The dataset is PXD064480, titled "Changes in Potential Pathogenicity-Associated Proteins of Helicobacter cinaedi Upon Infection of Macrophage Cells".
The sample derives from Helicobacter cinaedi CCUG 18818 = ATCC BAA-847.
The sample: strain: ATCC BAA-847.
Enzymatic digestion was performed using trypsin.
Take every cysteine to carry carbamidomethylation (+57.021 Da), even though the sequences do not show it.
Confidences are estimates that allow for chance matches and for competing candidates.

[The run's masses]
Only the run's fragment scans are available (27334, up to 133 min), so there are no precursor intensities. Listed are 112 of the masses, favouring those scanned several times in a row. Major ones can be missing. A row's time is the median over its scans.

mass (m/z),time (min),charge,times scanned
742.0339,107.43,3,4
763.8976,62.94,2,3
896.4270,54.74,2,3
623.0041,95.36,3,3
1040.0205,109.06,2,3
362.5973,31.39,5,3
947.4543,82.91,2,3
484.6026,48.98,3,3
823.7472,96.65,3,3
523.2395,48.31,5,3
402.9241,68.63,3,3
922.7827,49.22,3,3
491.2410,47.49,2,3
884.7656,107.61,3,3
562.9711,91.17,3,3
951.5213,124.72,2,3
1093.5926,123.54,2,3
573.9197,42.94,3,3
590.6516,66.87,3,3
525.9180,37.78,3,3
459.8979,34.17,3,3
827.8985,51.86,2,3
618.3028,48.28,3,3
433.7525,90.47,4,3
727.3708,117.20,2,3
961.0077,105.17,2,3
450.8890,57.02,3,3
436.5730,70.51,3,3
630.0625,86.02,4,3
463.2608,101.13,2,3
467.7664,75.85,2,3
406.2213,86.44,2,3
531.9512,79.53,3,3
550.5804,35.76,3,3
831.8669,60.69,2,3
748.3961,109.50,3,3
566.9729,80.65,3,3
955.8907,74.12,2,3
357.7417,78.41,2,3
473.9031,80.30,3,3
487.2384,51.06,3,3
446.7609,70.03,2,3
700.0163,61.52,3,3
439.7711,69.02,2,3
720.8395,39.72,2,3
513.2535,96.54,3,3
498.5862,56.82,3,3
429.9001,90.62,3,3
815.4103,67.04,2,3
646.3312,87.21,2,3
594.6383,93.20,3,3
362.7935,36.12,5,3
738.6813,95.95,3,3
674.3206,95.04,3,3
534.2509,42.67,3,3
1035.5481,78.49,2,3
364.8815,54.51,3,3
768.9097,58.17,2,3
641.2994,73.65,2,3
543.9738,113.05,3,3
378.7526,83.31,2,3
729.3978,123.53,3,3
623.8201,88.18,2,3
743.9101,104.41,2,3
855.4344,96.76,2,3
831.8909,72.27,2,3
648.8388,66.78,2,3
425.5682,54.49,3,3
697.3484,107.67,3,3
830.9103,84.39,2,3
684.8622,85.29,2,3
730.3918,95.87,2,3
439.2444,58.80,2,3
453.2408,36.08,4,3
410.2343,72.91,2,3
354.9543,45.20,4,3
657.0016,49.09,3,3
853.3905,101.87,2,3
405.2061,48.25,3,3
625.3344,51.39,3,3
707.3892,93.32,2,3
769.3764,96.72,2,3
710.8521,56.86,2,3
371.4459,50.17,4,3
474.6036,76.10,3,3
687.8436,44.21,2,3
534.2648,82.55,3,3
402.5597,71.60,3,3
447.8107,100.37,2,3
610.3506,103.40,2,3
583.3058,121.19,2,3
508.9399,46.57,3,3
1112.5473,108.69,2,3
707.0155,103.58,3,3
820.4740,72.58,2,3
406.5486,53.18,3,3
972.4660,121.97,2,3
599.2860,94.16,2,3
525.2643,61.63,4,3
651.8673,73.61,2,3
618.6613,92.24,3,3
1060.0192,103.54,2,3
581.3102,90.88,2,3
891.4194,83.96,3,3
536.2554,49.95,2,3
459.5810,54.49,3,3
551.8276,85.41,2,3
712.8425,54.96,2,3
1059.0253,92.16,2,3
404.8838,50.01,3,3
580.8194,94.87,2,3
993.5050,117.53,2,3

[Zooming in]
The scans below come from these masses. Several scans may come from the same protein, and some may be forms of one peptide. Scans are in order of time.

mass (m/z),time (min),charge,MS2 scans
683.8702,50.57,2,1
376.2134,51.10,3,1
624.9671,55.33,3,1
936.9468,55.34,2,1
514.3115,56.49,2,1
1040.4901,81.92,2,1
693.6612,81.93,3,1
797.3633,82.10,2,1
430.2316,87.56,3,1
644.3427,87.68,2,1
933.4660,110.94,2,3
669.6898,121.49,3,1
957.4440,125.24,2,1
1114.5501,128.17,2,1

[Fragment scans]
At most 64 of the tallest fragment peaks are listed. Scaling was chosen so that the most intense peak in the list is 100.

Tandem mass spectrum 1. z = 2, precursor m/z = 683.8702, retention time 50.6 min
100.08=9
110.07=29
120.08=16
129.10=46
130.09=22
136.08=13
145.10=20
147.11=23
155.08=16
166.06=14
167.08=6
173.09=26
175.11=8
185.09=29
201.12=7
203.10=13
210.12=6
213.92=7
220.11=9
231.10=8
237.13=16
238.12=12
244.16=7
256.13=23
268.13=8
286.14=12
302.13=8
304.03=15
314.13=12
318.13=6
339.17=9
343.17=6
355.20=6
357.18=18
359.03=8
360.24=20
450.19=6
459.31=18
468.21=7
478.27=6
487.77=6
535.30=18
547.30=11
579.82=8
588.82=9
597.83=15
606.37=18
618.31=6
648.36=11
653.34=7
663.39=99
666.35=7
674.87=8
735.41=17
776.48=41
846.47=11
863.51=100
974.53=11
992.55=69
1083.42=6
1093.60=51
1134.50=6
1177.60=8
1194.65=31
Best candidate: ATTTESLGFVGRK
Reliability: near certain, 99%
Explained peaks:
100.08=9 [?]
110.07=29 [?]
120.08=16 [imm(F)]
129.10=46 [y1-H2O]
130.09=22 [y1-NH3]
136.08=13 [?]
145.10=20 [a2]
147.11=23 [y1]
155.08=16 [b2-H2O]
166.06=14 [?]
167.08=6 [?]
173.09=26 [b2]
175.11=8 [int. TT-CO]
185.09=29 [int. TT-H2O]
201.12=7 [int. SL]
203.10=13 [int. TT]
210.12=6 [?]
213.92=7 [?]
220.11=9 [?]
231.10=8 [int. TE]
237.13=16 [?]
238.12=12 [?]
244.16=7 [?]
256.13=23 [b3-H2O]
268.13=8 [?]
286.14=12 [?]
302.13=8 [?]
304.03=15 [?]
314.13=12 [?]
318.13=6 [int. TES]
339.17=9 [?]
343.17=6 [?]
355.20=6 [?]
357.18=18 [b4-H2O]
359.03=8 [?]
360.24=20 [y3]
450.19=6 [?]
459.31=18 [y4]
468.21=7 [?]
478.27=6 [?]
487.77=6 [y9-H2O++]
535.30=18 [?]
547.30=11 [y10++]
579.82=8 [?]
588.82=9 [y11-H2O++]
597.83=15 [y11++]
606.37=18 [?]
618.31=6 [?]
648.36=11 [?]
653.34=7 [?]
663.39=99 [y6]
666.35=7 [?]
674.87=8 [p-H2O++]
735.41=17 [?]
776.48=41 [y7]
846.47=11 [?]
863.51=100 [y8]
974.53=11 [?]
992.55=69 [y9]
1083.42=6 [?]
1093.60=51 [y10]
1134.50=6 [?]
1177.60=8 [?]
1194.65=31 [y11]

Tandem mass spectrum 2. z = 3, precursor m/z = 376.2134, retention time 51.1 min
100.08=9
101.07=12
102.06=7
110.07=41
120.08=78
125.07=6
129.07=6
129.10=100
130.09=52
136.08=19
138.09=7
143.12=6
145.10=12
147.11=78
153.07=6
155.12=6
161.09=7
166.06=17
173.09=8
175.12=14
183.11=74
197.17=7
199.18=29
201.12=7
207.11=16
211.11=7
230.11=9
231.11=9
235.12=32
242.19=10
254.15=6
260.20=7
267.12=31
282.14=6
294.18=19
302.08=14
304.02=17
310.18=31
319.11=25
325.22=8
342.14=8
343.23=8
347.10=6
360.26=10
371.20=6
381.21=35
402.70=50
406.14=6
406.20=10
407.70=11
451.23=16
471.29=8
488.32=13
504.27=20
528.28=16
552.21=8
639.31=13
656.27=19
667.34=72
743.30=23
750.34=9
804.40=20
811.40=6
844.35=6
Best candidate: KITQQFSFK
Reliability: near certain, 99%
Explained peaks:
100.08=9 [?]
101.07=12 [imm(Q)]
102.06=7 [?]
110.07=41 [?]
120.08=78 [imm(F)]
125.07=6 [?]
129.07=6 [?]
129.10=100 [y1-H2O]
130.09=52 [y1-NH3]
136.08=19 [?]
138.09=7 [?]
143.12=6 [?]
145.10=12 [?]
147.11=78 [y1]
153.07=6 [?]
155.12=6 [?]
161.09=7 [?]
166.06=17 [?]
173.09=8 [?]
175.12=14 [?]
183.11=74 [?]
197.17=7 [?]
199.18=29 [?]
201.12=7 [?]
207.11=16 [?]
211.11=7 [?]
230.11=9 [?]
231.11=9 [?]
235.12=32 [?]
242.19=10 [b2]
254.15=6 [?]
260.20=7 [?]
267.12=31 [?]
282.14=6 [?]
294.18=19 [y2]
302.08=14 [?]
304.02=17 [?]
310.18=31 [?]
319.11=25 [?]
325.22=8 [b3-H2O]
342.14=8 [?]
343.23=8 [b3]
347.10=6 [?]
360.26=10 [?]
371.20=6 [?]
381.21=35 [y3]
402.70=50 [?]
406.14=6 [?]
406.20=10 [?]
407.70=11 [?]
451.23=16 [?]
471.29=8 [b4]
488.32=13 [?]
504.27=20 [?]
528.28=16 [y4]
552.21=8 [?]
639.31=13 [y5-NH3]
656.27=19 [?]
667.34=72 [?]
743.30=23 [?]
750.34=9 [?]
804.40=20 [?]
811.40=6 [?]
844.35=6 [?]

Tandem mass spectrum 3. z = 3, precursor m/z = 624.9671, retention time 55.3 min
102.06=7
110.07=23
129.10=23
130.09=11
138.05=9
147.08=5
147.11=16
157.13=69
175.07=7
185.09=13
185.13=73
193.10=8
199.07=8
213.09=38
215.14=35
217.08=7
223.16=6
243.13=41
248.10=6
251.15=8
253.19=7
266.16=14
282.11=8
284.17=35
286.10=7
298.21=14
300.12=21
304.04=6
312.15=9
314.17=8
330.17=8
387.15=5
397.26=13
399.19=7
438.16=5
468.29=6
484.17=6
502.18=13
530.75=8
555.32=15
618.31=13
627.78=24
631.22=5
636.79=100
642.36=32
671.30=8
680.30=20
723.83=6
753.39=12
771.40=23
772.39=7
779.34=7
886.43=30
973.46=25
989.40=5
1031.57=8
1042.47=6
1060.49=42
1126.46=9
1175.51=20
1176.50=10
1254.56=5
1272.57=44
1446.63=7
Best candidate: LALESSPDSSDESSALHK
Reliability: near certain, 99%
Explained peaks:
102.06=7 [imm(E)]
110.07=23 [imm(H)]
129.10=23 [y1-H2O]
130.09=11 [y1-NH3]
138.05=9 [?]
147.08=5 [int. SS-CO]
147.11=16 [y1]
157.13=69 [a2]
175.07=7 [int. SS]
185.09=13 [int. SP]
185.13=73 [b2]
193.10=8 [?]
199.07=8 [int. ES-H2O]
213.09=38 [int. PD]
215.14=35 [int. LE-CO]
217.08=7 [int. ES]
223.16=6 [int. LH-CO]
243.13=41 [int. LE]
248.10=6 [?]
251.15=8 [int. LH]
253.19=7 [?]
266.16=14 [y2-H2O]
282.11=8 [int. SPD-H2O]
284.17=35 [y2]
286.10=7 [?]
298.21=14 [b3]
300.12=21 [int. SPD]
304.04=6 [?]
312.15=9 [int. LES-H2O]
314.17=8 [int. ALE]
330.17=8 [int. LES]
387.15=5 [int. SSPD]
397.26=13 [y3]
399.19=7 [?]
438.16=5 [?]
468.29=6 [y4]
484.17=6 [?]
502.18=13 [int. PDSSD]
530.75=8 [y10++]
555.32=15 [y5]
618.31=13 [?]
627.78=24 [y12-H2O++]
631.22=5 [int. PDSSDE]
636.79=100 [y12++]
642.36=32 [y6]
671.30=8 [y13-H2O++]
680.30=20 [y13++]
723.83=6 [y14++]
753.39=12 [y7-H2O]
771.40=23 [y7]
772.39=7 [?]
779.34=7 [y15-H2O++]
886.43=30 [y8]
973.46=25 [y9]
989.40=5 [?]
1031.57=8 [?]
1042.47=6 [y10-H2O]
1060.49=42 [y10]
1126.46=9 [?]
1175.51=20 [y11]
1176.50=10 [?]
1254.56=5 [y12-H2O]
1272.57=44 [y12]
1446.63=7 [y14]

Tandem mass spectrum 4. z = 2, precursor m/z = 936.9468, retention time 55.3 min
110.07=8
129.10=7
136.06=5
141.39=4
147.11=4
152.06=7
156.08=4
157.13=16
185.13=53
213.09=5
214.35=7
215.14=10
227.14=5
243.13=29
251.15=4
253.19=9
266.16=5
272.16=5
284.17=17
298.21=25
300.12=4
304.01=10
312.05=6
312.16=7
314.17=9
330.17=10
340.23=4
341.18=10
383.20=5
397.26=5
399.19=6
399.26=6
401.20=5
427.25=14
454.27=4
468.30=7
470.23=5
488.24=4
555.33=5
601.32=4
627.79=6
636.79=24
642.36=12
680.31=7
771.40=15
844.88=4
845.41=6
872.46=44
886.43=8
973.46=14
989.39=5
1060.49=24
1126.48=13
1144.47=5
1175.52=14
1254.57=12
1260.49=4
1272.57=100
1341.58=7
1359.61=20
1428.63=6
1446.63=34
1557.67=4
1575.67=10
The same neutral mass as scan 3, in a different charge state and at about the same time. The peaks in common include scan 3's y8, y9, y10, y11, y12, y12++, y13++ and y14.
Best candidate: LALESSPDSSDESSALHK
Reliability: near certain, 99%
Explained peaks:
110.07=8 [imm(H)]
129.10=7 [y1-H2O]
136.06=5 [?]
141.39=4 [?]
147.11=4 [y1]
152.06=7 [?]
156.08=4 [?]
157.13=16 [a2]
185.13=53 [b2]
213.09=5 [int. PD]
214.35=7 [?]
215.14=10 [int. LE-CO]
227.14=5 [?]
243.13=29 [int. LE]
251.15=4 [int. LH]
253.19=9 [?]
266.16=5 [y2-H2O]
272.16=5 [int. SAL]
284.17=17 [y2]
298.21=25 [b3]
300.12=4 [int. SPD]
304.01=10 [?]
312.05=6 [?]
312.16=7 [int. LES-H2O]
314.17=9 [int. ALE]
330.17=10 [int. LES]
340.23=4 [?]
341.18=10 [?]
383.20=5 [?]
397.26=5 [y3]
399.19=6 [?]
399.26=6 [?]
401.20=5 [int. ALES]
427.25=14 [b4]
454.27=4 [?]
468.30=7 [y4]
470.23=5 [?]
488.24=4 [?]
555.33=5 [y5]
601.32=4 [b6]
627.79=6 [y12-H2O++]
636.79=24 [y12++]
642.36=12 [y6]
680.31=7 [y13++]
771.40=15 [y7]
844.88=4 [y16++]
845.41=6 [?]
872.46=44 [?]
886.43=8 [y8]
973.46=14 [y9]
989.39=5 [?]
1060.49=24 [y10]
1126.48=13 [?]
1144.47=5 [?]
1175.52=14 [y11]
1254.57=12 [y12-H2O]
1260.49=4 [?]
1272.57=100 [y12]
1341.58=7 [y13-H2O]
1359.61=20 [y13]
1428.63=6 [y14-H2O]
1446.63=34 [y14]
1557.67=4 [y15-H2O]
1575.67=10 [y15]

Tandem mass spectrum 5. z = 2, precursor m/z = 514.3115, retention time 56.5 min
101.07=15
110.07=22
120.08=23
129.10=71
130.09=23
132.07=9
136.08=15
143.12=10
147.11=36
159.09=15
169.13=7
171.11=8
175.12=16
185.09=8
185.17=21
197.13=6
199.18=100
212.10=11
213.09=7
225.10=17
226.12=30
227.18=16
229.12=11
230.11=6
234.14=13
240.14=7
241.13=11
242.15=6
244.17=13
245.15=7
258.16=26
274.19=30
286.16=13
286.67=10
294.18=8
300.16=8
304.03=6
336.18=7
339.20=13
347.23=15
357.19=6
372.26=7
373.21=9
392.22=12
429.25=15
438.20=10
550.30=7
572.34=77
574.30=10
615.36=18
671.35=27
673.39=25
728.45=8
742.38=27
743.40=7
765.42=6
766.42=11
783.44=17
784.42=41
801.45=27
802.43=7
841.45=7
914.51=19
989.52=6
Best candidate: LIQTPQLSK
Reliability: near certain, 99%
Explained peaks:
101.07=15 [imm(Q)]
110.07=22 [?]
120.08=23 [?]
129.10=71 [y1-H2O]
130.09=23 [y1-NH3]
132.07=9 [?]
136.08=15 [?]
143.12=10 [?]
147.11=36 [y1]
159.09=15 [?]
169.13=7 [?]
171.11=8 [?]
175.12=16 [?]
185.09=8 [?]
185.17=21 [?]
197.13=6 [?]
199.18=100 [a2]
212.10=11 [?]
213.09=7 [?]
225.10=17 [?]
226.12=30 [?]
227.18=16 [b2]
229.12=11 [?]
230.11=6 [?]
234.14=13 [y2]
240.14=7 [?]
241.13=11 [?]
242.15=6 [?]
244.17=13 [?]
245.15=7 [?]
258.16=26 [?]
274.19=30 [?]
286.16=13 [?]
286.67=10 [y5++]
294.18=8 [?]
300.16=8 [?]
304.03=6 [?]
336.18=7 [?]
339.20=13 [int. PQL]
347.23=15 [y3]
357.19=6 [?]
372.26=7 [?]
373.21=9 [?]
392.22=12 [y7-H2O++]
429.25=15 [?]
438.20=10 [?]
550.30=7 [?]
572.34=77 [y5]
574.30=10 [?]
615.36=18 [?]
671.35=27 [?]
673.39=25 [y6]
728.45=8 [?]
742.38=27 [?]
743.40=7 [?]
765.42=6 [?]
766.42=11 [?]
783.44=17 [y7-H2O]
784.42=41 [y7-NH3]
801.45=27 [y7]
802.43=7 [?]
841.45=7 [?]
914.51=19 [?]
989.52=6 [?]

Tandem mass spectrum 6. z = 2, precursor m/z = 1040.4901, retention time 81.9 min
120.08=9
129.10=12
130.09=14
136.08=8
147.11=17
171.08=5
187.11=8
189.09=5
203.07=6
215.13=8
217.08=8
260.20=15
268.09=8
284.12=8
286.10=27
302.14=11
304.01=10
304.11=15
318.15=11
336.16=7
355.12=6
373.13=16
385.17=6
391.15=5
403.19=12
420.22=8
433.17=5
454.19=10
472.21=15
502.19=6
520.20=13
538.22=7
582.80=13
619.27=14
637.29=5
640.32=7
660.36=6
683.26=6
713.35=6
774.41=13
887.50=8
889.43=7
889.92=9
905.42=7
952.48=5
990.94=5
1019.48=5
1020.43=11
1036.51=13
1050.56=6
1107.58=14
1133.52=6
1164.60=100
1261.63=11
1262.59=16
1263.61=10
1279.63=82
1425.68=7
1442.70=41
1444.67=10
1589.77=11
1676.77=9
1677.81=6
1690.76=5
Best candidate: VSDTSFYN[+0.9840]GGYLNRDEIK selected as M+1
Reliability: very likely, 90%
Explained peaks:
120.08=9 [imm(F)]
129.10=12 [y1-H2O]
130.09=14 [y1-NH3]
136.08=8 [imm(Y)]
147.11=17 [y1]
171.08=5 [int. TS-H2O]
187.11=8 [b2]
189.09=5 [int. TS]
203.07=6 [int. SD]
215.13=8 [?]
217.08=8 [int. DT]
260.20=15 [y2]
268.09=8 [?]
284.12=8 [b3-H2O]
286.10=27 [int. SDT-H2O]
302.14=11 [b3]
304.01=10 [?]
304.11=15 [int. SDT]
318.15=11 [int. TSF-H2O]
336.16=7 [int. TSF]
355.12=6 [?]
373.13=16 [?]
385.17=6 [b4-H2O]
391.15=5 [?]
403.19=12 [b4]
420.22=8 [?]
433.17=5 [?]
454.19=10 [?]
472.21=15 [b5-H2O]
502.19=6 [?]
520.20=13 [?]
538.22=7 [?]
582.80=13 [y10++]
619.27=14 [b6-H2O]
637.29=5 [b6]
640.32=7 [y11++]
660.36=6 [y5]
683.26=6 [?]
713.35=6 [y12-NH3++]
774.41=13 [y6]
887.50=8 [y7]
889.43=7 [y15++]
889.92=9 [?]
905.42=7 [?]
952.48=5 [?]
990.94=5 [?]
1019.48=5 [?]
1020.43=11 [?]
1036.51=13 [?]
1050.56=6 [y8]
1107.58=14 [y9]
1133.52=6 [?]
1164.60=100 [y10]
1261.63=11 [y11-H2O]
1262.59=16 [y11-NH3]
1263.61=10 [?]
1279.63=82 [y11]
1425.68=7 [y12-NH3]
1442.70=41 [y12]
1444.67=10 [?]
1589.77=11 [y13]
1676.77=9 [y14]
1677.81=6 [?]
1690.76=5 [b15]

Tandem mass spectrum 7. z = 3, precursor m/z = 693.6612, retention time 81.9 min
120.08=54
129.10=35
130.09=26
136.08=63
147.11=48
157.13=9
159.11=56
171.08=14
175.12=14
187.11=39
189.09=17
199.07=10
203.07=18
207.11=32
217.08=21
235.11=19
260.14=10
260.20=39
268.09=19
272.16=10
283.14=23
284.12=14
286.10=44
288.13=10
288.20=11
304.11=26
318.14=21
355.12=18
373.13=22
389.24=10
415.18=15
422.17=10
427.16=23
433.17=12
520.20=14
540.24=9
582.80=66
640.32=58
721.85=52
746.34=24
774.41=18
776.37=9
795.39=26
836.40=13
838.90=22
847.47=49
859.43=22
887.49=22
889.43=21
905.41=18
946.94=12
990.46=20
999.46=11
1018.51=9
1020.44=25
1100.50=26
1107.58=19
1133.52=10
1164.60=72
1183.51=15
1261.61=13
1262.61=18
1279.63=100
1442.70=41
Best candidate: VSDTSFYN[+0.9840]GGYLNRDEIK
Reliability: near certain, 99%
Explained peaks:
120.08=54 [imm(F)]
129.10=35 [y1-H2O]
130.09=26 [y1-NH3]
136.08=63 [imm(Y)]
147.11=48 [y1]
157.13=9 [?]
159.11=56 [a2]
171.08=14 [int. TS-H2O]
175.12=14 [?]
187.11=39 [b2]
189.09=17 [int. TS]
199.07=10 [int. DT-H2O]
203.07=18 [int. SD]
207.11=32 [int. SF-CO]
217.08=21 [int. DT]
235.11=19 [int. SF]
260.14=10 [?]
260.20=39 [y2]
268.09=19 [?]
272.16=10 [?]
283.14=23 [?]
284.12=14 [b3-H2O]
286.10=44 [int. SDT-H2O]
288.13=10 [?]
288.20=11 [?]
304.11=26 [int. SDT]
318.14=21 [?]
355.12=18 [?]
373.13=22 [?]
389.24=10 [y3]
415.18=15 [?]
422.17=10 [?]
427.16=23 [?]
433.17=12 [?]
520.20=14 [?]
540.24=9 [?]
582.80=66 [y10++]
640.32=58 [y11++]
721.85=52 [y12++]
746.34=24 [?]
774.41=18 [y6]
776.37=9 [?]
795.39=26 [y13++]
836.40=13 [?]
838.90=22 [y14++]
847.47=49 [?]
859.43=22 [?]
887.49=22 [y7]
889.43=21 [y15++]
905.41=18 [?]
946.94=12 [y16++]
990.46=20 [y17++]
999.46=11 [?]
1018.51=9 [?]
1020.44=25 [?]
1100.50=26 [?]
1107.58=19 [y9]
1133.52=10 [?]
1164.60=72 [y10]
1183.51=15 [?]
1261.61=13 [y11-H2O]
1262.61=18 [y11-NH3]
1279.63=100 [y11]
1442.70=41 [y12]

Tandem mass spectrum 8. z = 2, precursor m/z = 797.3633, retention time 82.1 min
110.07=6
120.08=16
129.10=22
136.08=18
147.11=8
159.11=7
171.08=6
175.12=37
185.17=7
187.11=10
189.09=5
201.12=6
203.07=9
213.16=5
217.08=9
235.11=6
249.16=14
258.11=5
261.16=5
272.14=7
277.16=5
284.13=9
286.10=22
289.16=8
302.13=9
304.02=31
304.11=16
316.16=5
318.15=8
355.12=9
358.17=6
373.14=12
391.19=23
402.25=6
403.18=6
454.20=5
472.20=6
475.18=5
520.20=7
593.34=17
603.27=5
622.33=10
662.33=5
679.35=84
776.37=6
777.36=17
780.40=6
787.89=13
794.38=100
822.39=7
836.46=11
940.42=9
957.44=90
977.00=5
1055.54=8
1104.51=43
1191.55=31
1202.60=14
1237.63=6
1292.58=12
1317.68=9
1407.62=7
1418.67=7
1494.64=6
Against scan 7, this peptide measures about 485.25 Da lighter. Shared peaks include scan 7's b2. Moved by the same mass: scan 7's y6 to 289.16 (y2 here), y7 to 402.25 (y3 here), y9 to 622.33 (y5 here), y10 to 679.35 (y6 here), y11 to 794.38 (y7 here).
Best candidate: VSDTSFYN[+0.9840]GGYLNR
Reliability: near certain, 99%
Explained peaks:
110.07=6 [?]
120.08=16 [imm(F)]
129.10=22 [?]
136.08=18 [imm(Y)]
147.11=8 [?]
159.11=7 [a2]
171.08=6 [int. TS-H2O]
175.12=37 [y1]
185.17=7 [?]
187.11=10 [b2]
189.09=5 [int. TS]
201.12=6 [?]
203.07=9 [int. SD]
213.16=5 [?]
217.08=9 [int. DT]
235.11=6 [int. SF]
249.16=14 [int. YL-CO]
258.11=5 [?]
261.16=5 [?]
272.14=7 [y2-NH3]
277.16=5 [int. YL]
284.13=9 [b3-H2O]
286.10=22 [int. SDT-H2O]
289.16=8 [y2]
302.13=9 [b3]
304.02=31 [?]
304.11=16 [int. SDT]
316.16=5 [?]
318.15=8 [?]
355.12=9 [?]
358.17=6 [?]
373.14=12 [?]
391.19=23 [?]
402.25=6 [y3]
403.18=6 [b4]
454.20=5 [?]
472.20=6 [b5-H2O]
475.18=5 [?]
520.20=7 [?]
593.34=17 [?]
603.27=5 [?]
622.33=10 [y5]
662.33=5 [y6-NH3]
679.35=84 [y6]
776.37=6 [?]
777.36=17 [y7-NH3]
780.40=6 [?]
787.89=13 [?]
794.38=100 [y7]
822.39=7 [?]
836.46=11 [?]
940.42=9 [y8-NH3]
957.44=90 [y8]
977.00=5 [?]
1055.54=8 [?]
1104.51=43 [y9]
1191.55=31 [y10]
1202.60=14 [?]
1237.63=6 [?]
1292.58=12 [y11]
1317.68=9 [?]
1407.62=7 [y12]
1418.67=7 [?]
1494.64=6 [y13]

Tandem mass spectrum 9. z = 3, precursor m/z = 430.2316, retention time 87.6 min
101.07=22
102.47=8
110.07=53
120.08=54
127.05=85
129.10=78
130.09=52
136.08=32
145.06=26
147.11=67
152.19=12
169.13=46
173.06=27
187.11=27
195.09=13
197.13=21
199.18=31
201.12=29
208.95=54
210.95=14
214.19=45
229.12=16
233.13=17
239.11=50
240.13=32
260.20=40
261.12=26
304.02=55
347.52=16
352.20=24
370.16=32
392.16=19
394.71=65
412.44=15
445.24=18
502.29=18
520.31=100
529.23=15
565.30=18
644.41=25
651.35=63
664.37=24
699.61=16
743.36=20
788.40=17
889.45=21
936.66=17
Best candidate: GDLLTHMPYLK selected as M+1
Reliability: near certain, 99%
Explained peaks:
101.07=22 [?]
102.47=8 [?]
110.07=53 [imm(H)]
120.08=54 [?]
127.05=85 [?]
129.10=78 [y1-H2O]
130.09=52 [y1-NH3]
136.08=32 [imm(Y)]
145.06=26 [a2]
147.11=67 [y1]
152.19=12 [?]
169.13=46 [?]
173.06=27 [b2]
187.11=27 [?]
195.09=13 [?]
197.13=21 [?]
199.18=31 [?]
201.12=29 [?]
208.95=54 [?]
210.95=14 [?]
214.19=45 [?]
229.12=16 [?]
233.13=17 [?]
239.11=50 [?]
240.13=32 [?]
260.20=40 [y2]
261.12=26 [?]
304.02=55 [?]
347.52=16 [?]
352.20=24 [int. LTH]
370.16=32 [int. THM]
392.16=19 [int. MPY]
394.71=65 [y6++]
412.44=15 [?]
445.24=18 [y7++]
502.29=18 [?]
520.31=100 [y4]
529.23=15 [?]
565.30=18 [?]
644.41=25 [?]
651.35=63 [y5]
664.37=24 [?]
699.61=16 [?]
743.36=20 [?]
788.40=17 [?]
889.45=21 [y7]
936.66=17 [?]

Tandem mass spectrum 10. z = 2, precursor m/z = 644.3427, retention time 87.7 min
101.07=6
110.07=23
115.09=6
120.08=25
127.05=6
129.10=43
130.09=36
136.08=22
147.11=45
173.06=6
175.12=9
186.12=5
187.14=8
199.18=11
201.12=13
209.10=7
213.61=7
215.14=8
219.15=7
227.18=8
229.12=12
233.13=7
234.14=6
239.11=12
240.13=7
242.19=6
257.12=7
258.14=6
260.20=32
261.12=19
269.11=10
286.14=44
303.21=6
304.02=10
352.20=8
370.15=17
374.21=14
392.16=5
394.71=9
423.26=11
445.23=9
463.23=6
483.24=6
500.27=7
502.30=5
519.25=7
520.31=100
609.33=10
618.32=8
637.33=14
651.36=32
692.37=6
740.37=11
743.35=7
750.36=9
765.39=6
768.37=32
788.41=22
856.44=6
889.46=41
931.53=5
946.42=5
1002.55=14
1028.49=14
Best candidate: GDLLTHMPYLK
Reliability: near certain, 99%
Explained peaks:
101.07=6 [?]
110.07=23 [imm(H)]
115.09=6 [?]
120.08=25 [?]
127.05=6 [?]
129.10=43 [y1-H2O]
130.09=36 [y1-NH3]
136.08=22 [imm(Y)]
147.11=45 [y1]
173.06=6 [b2]
175.12=9 [?]
186.12=5 [?]
187.14=8 [int. LT-CO]
199.18=11 [int. LL-CO]
201.12=13 [int. DL-CO]
209.10=7 [?]
213.61=7 [?]
215.14=8 [int. LT]
219.15=7 [?]
227.18=8 [int. LL]
229.12=12 [int. DL]
233.13=7 [int. PY-CO]
234.14=6 [?]
239.11=12 [int. TH]
240.13=7 [?]
242.19=6 [y2-H2O]
257.12=7 [?]
258.14=6 [a3]
260.20=32 [y2]
261.12=19 [int. PY]
269.11=10 [int. HM]
286.14=44 [b3]
303.21=6 [?]
304.02=10 [?]
352.20=8 [int. LTH]
370.15=17 [int. THM]
374.21=14 [int. PYL]
392.16=5 [int. MPY]
394.71=9 [y6++]
423.26=11 [y3]
445.23=9 [y7++]
463.23=6 [?]
483.24=6 [int. LTHM]
500.27=7 [b5]
502.30=5 [?]
519.25=7 [?]
520.31=100 [y4]
609.33=10 [a6]
618.32=8 [?]
637.33=14 [b6]
651.36=32 [y5]
692.37=6 [?]
740.37=11 [a7]
743.35=7 [?]
750.36=9 [b7-H2O]
765.39=6 [?]
768.37=32 [b7]
788.41=22 [y6]
856.44=6 [?]
889.46=41 [y7]
931.53=5 [?]
946.42=5 [?]
1002.55=14 [y8]
1028.49=14 [b9]

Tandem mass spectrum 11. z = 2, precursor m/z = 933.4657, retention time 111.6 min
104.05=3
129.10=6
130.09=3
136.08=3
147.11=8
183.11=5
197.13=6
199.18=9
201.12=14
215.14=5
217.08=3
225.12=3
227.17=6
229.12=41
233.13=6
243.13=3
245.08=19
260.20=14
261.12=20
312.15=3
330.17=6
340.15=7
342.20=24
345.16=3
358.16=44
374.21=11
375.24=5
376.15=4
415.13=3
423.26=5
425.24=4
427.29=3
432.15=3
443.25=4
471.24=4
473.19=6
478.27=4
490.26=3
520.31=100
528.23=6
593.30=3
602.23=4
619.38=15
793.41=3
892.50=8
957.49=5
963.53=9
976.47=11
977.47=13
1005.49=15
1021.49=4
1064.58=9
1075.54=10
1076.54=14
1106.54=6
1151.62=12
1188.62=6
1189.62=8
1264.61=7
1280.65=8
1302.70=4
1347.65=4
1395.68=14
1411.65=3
Best candidate: LDEIDESTACIVPYIK
Reliability: near certain, 99%
Explained peaks:
104.05=3 [?]
129.10=6 [y1-H2O]
130.09=3 [y1-NH3]
136.08=3 [imm(Y)]
147.11=8 [y1]
183.11=5 [?]
197.13=6 [int. VP]
199.18=9 [?]
201.12=14 [a2]
215.14=5 [int. EI-CO]
217.08=3 [int. ES]
225.12=3 [int. EI-H2O]
227.17=6 [?]
229.12=41 [b2]
233.13=6 [int. PY-CO]
243.13=3 [int. EI]
245.08=19 [int. DE]
260.20=14 [y2]
261.12=20 [int. PY]
312.15=3 [?]
330.17=6 [a3]
340.15=7 [b3-H2O]
342.20=24 [?]
345.16=3 [int. ACI]
358.16=44 [b3]
374.21=11 [int. PYI]
375.24=5 [?]
376.15=4 [?]
415.13=3 [?]
423.26=5 [y3]
425.24=4 [?]
427.29=3 [?]
432.15=3 [?]
443.25=4 [a4]
471.24=4 [b4]
473.19=6 [int. DEID]
478.27=4 [?]
490.26=3 [?]
520.31=100 [y4]
528.23=6 [?]
593.30=3 [?]
602.23=4 [?]
619.38=15 [y5]
793.41=3 [?]
892.50=8 [y7]
957.49=5 [?]
963.53=9 [y8]
976.47=11 [?]
977.47=13 [?]
1005.49=15 [?]
1021.49=4 [?]
1064.58=9 [y9]
1075.54=10 [?]
1076.54=14 [?]
1106.54=6 [?]
1151.62=12 [y10]
1188.62=6 [?]
1189.62=8 [?]
1264.61=7 [?]
1280.65=8 [y11]
1302.70=4 [?]
1347.65=4 [?]
1395.68=14 [y12]
1411.65=3 [?]

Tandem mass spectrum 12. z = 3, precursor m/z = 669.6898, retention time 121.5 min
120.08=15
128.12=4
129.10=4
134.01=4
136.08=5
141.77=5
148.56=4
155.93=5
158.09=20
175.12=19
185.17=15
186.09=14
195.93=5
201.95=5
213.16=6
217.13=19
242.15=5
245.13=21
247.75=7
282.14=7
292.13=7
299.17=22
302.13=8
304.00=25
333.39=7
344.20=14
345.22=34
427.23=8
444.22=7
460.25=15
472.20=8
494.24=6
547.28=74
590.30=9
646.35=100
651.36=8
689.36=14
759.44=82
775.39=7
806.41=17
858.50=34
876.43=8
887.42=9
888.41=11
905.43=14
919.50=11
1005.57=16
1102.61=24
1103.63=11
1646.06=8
Best candidate: NALQYVDTPFVLVSDVAR
Reliability: near certain, 99%
Explained peaks:
120.08=15 [imm(F)]
128.12=4 [?]
129.10=4 [?]
134.01=4 [?]
136.08=5 [imm(Y)]
141.77=5 [?]
148.56=4 [?]
155.93=5 [?]
158.09=20 [a2]
175.12=19 [y1]
185.17=15 [int. VL-CO]
186.09=14 [b2]
195.93=5 [?]
201.95=5 [?]
213.16=6 [int. VL]
217.13=19 [int. PF-CO]
242.15=5 [int. LQ]
245.13=21 [int. PF]
247.75=7 [?]
282.14=7 [b3-NH3]
292.13=7 [int. QY]
299.17=22 [b3]
302.13=8 [int. VSD]
304.00=25 [?]
333.39=7 [?]
344.20=14 [int. PFV]
345.22=34 [y3]
427.23=8 [b4]
444.22=7 [?]
460.25=15 [y4]
472.20=8 [?]
494.24=6 [?]
547.28=74 [y5]
590.30=9 [b5]
646.35=100 [y6]
651.36=8 [?]
689.36=14 [b6]
759.44=82 [y7]
775.39=7 [?]
806.41=17 [?]
858.50=34 [y8]
876.43=8 [?]
887.42=9 [b8-H2O]
888.41=11 [b8-NH3]
905.43=14 [b8]
919.50=11 [?]
1005.57=16 [y9]
1102.61=24 [?]
1103.63=11 [?]
1646.06=8 [?]

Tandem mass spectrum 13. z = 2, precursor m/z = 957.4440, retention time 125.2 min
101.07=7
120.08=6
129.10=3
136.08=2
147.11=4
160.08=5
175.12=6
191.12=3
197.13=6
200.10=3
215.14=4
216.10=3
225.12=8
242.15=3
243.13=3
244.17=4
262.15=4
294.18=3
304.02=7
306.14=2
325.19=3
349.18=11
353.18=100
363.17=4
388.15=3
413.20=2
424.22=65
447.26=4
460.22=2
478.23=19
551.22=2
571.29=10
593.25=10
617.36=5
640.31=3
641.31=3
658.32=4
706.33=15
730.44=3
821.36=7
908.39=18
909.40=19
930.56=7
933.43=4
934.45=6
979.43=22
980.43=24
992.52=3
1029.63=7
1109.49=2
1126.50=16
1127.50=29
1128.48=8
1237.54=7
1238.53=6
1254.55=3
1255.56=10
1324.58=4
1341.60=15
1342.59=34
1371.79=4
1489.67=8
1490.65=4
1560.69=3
Best candidate: not identified

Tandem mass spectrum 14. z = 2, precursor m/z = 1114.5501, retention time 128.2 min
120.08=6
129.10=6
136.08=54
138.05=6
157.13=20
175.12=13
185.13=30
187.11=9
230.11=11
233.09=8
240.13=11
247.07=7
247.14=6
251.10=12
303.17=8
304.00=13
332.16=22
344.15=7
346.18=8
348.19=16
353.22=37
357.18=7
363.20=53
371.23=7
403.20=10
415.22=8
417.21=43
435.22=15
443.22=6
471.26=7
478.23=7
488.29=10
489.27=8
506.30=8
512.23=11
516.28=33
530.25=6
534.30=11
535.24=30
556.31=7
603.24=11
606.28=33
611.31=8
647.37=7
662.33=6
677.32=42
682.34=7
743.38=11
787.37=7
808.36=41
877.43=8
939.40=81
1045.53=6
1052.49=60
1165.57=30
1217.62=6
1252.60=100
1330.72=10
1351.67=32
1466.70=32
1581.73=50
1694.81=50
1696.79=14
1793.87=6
Best candidate: ALYSVLDDVSLIMMAAGDSTR
Reliability: near certain, 99%
Explained peaks:
120.08=6 [?]
129.10=6 [?]
136.08=54 [imm(Y)]
138.05=6 [?]
157.13=20 [a2]
175.12=13 [y1]
185.13=30 [b2]
187.11=9 [int. SV]
230.11=11 [?]
233.09=8 [int. YS-H2O]
240.13=11 [?]
247.07=7 [?]
247.14=6 [?]
251.10=12 [int. YS]
303.17=8 [?]
304.00=13 [?]
332.16=22 [?]
344.15=7 [int. LDD]
346.18=8 [?]
348.19=16 [b3]
353.22=37 [?]
357.18=7 [?]
363.20=53 [y3]
371.23=7 [?]
403.20=10 [?]
415.22=8 [int. SVLD]
417.21=43 [b4-H2O]
435.22=15 [b4]
443.22=6 [int. VLDD]
471.26=7 [?]
478.23=7 [y4]
488.29=10 [?]
489.27=8 [?]
506.30=8 [a5]
512.23=11 [?]
516.28=33 [b5-H2O]
530.25=6 [?]
534.30=11 [b5]
535.24=30 [y5]
556.31=7 [?]
603.24=11 [?]
606.28=33 [y6]
611.31=8 [?]
647.37=7 [b6]
662.33=6 [?]
677.32=42 [y7]
682.34=7 [?]
743.38=11 [?]
787.37=7 [?]
808.36=41 [y8]
877.43=8 [b8]
939.40=81 [y9]
1045.53=6 [b10-H2O]
1052.49=60 [y10]
1165.57=30 [y11]
1217.62=6 [?]
1252.60=100 [y12]
1330.72=10 [?]
1351.67=32 [y13]
1466.70=32 [y14]
1581.73=50 [y15]
1694.81=50 [y16]
1696.79=14 [?]
1793.87=6 [y17]

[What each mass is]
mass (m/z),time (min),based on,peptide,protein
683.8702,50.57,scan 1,ATTTESLGFVGRK,ispD/ispF
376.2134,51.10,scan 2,KITQQFSFK,ispD/ispF
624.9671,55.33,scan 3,LALESSPDSSDESSALHK,ispD/ispF
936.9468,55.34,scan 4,LALESSPDSSDESSALHK,ispD/ispF
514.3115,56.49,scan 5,LIQTPQLSK,ispD/ispF
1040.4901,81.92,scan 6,VSDTSFYN[+0.9840]GGYLNRDEIK selected as M+1,ispD/ispF
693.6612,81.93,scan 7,VSDTSFYN[+0.9840]GGYLNRDEIK,ispD/ispF
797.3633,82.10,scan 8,VSDTSFYN[+0.9840]GGYLNR,ispD/ispF
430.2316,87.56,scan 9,GDLLTHMPYLK selected as M+1,ispD/ispF
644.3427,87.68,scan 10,GDLLTHMPYLK,ispD/ispF
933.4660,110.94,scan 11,LDEIDESTACIVPYIK,ispD/ispF
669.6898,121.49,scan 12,NALQYVDTPFVLVSDVAR,ispD/ispF
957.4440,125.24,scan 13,unknown,-
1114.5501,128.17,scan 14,ALYSVLDDVSLIMMAAGDSTR,ispD/ispF

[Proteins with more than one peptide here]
- Scans 1, 2, 3, 4, 5, 6, 7, 8, 9, 10, 11, 12 and 14: 10 peptides of Bifunctional enzyme IspD/IspF (ispD/ispF, A0AAI8MNK9). These scans cover residues 2-22, 48-56, 91-108, 123-165, 171-188, 209-219 and 355-367 of its 401 residues.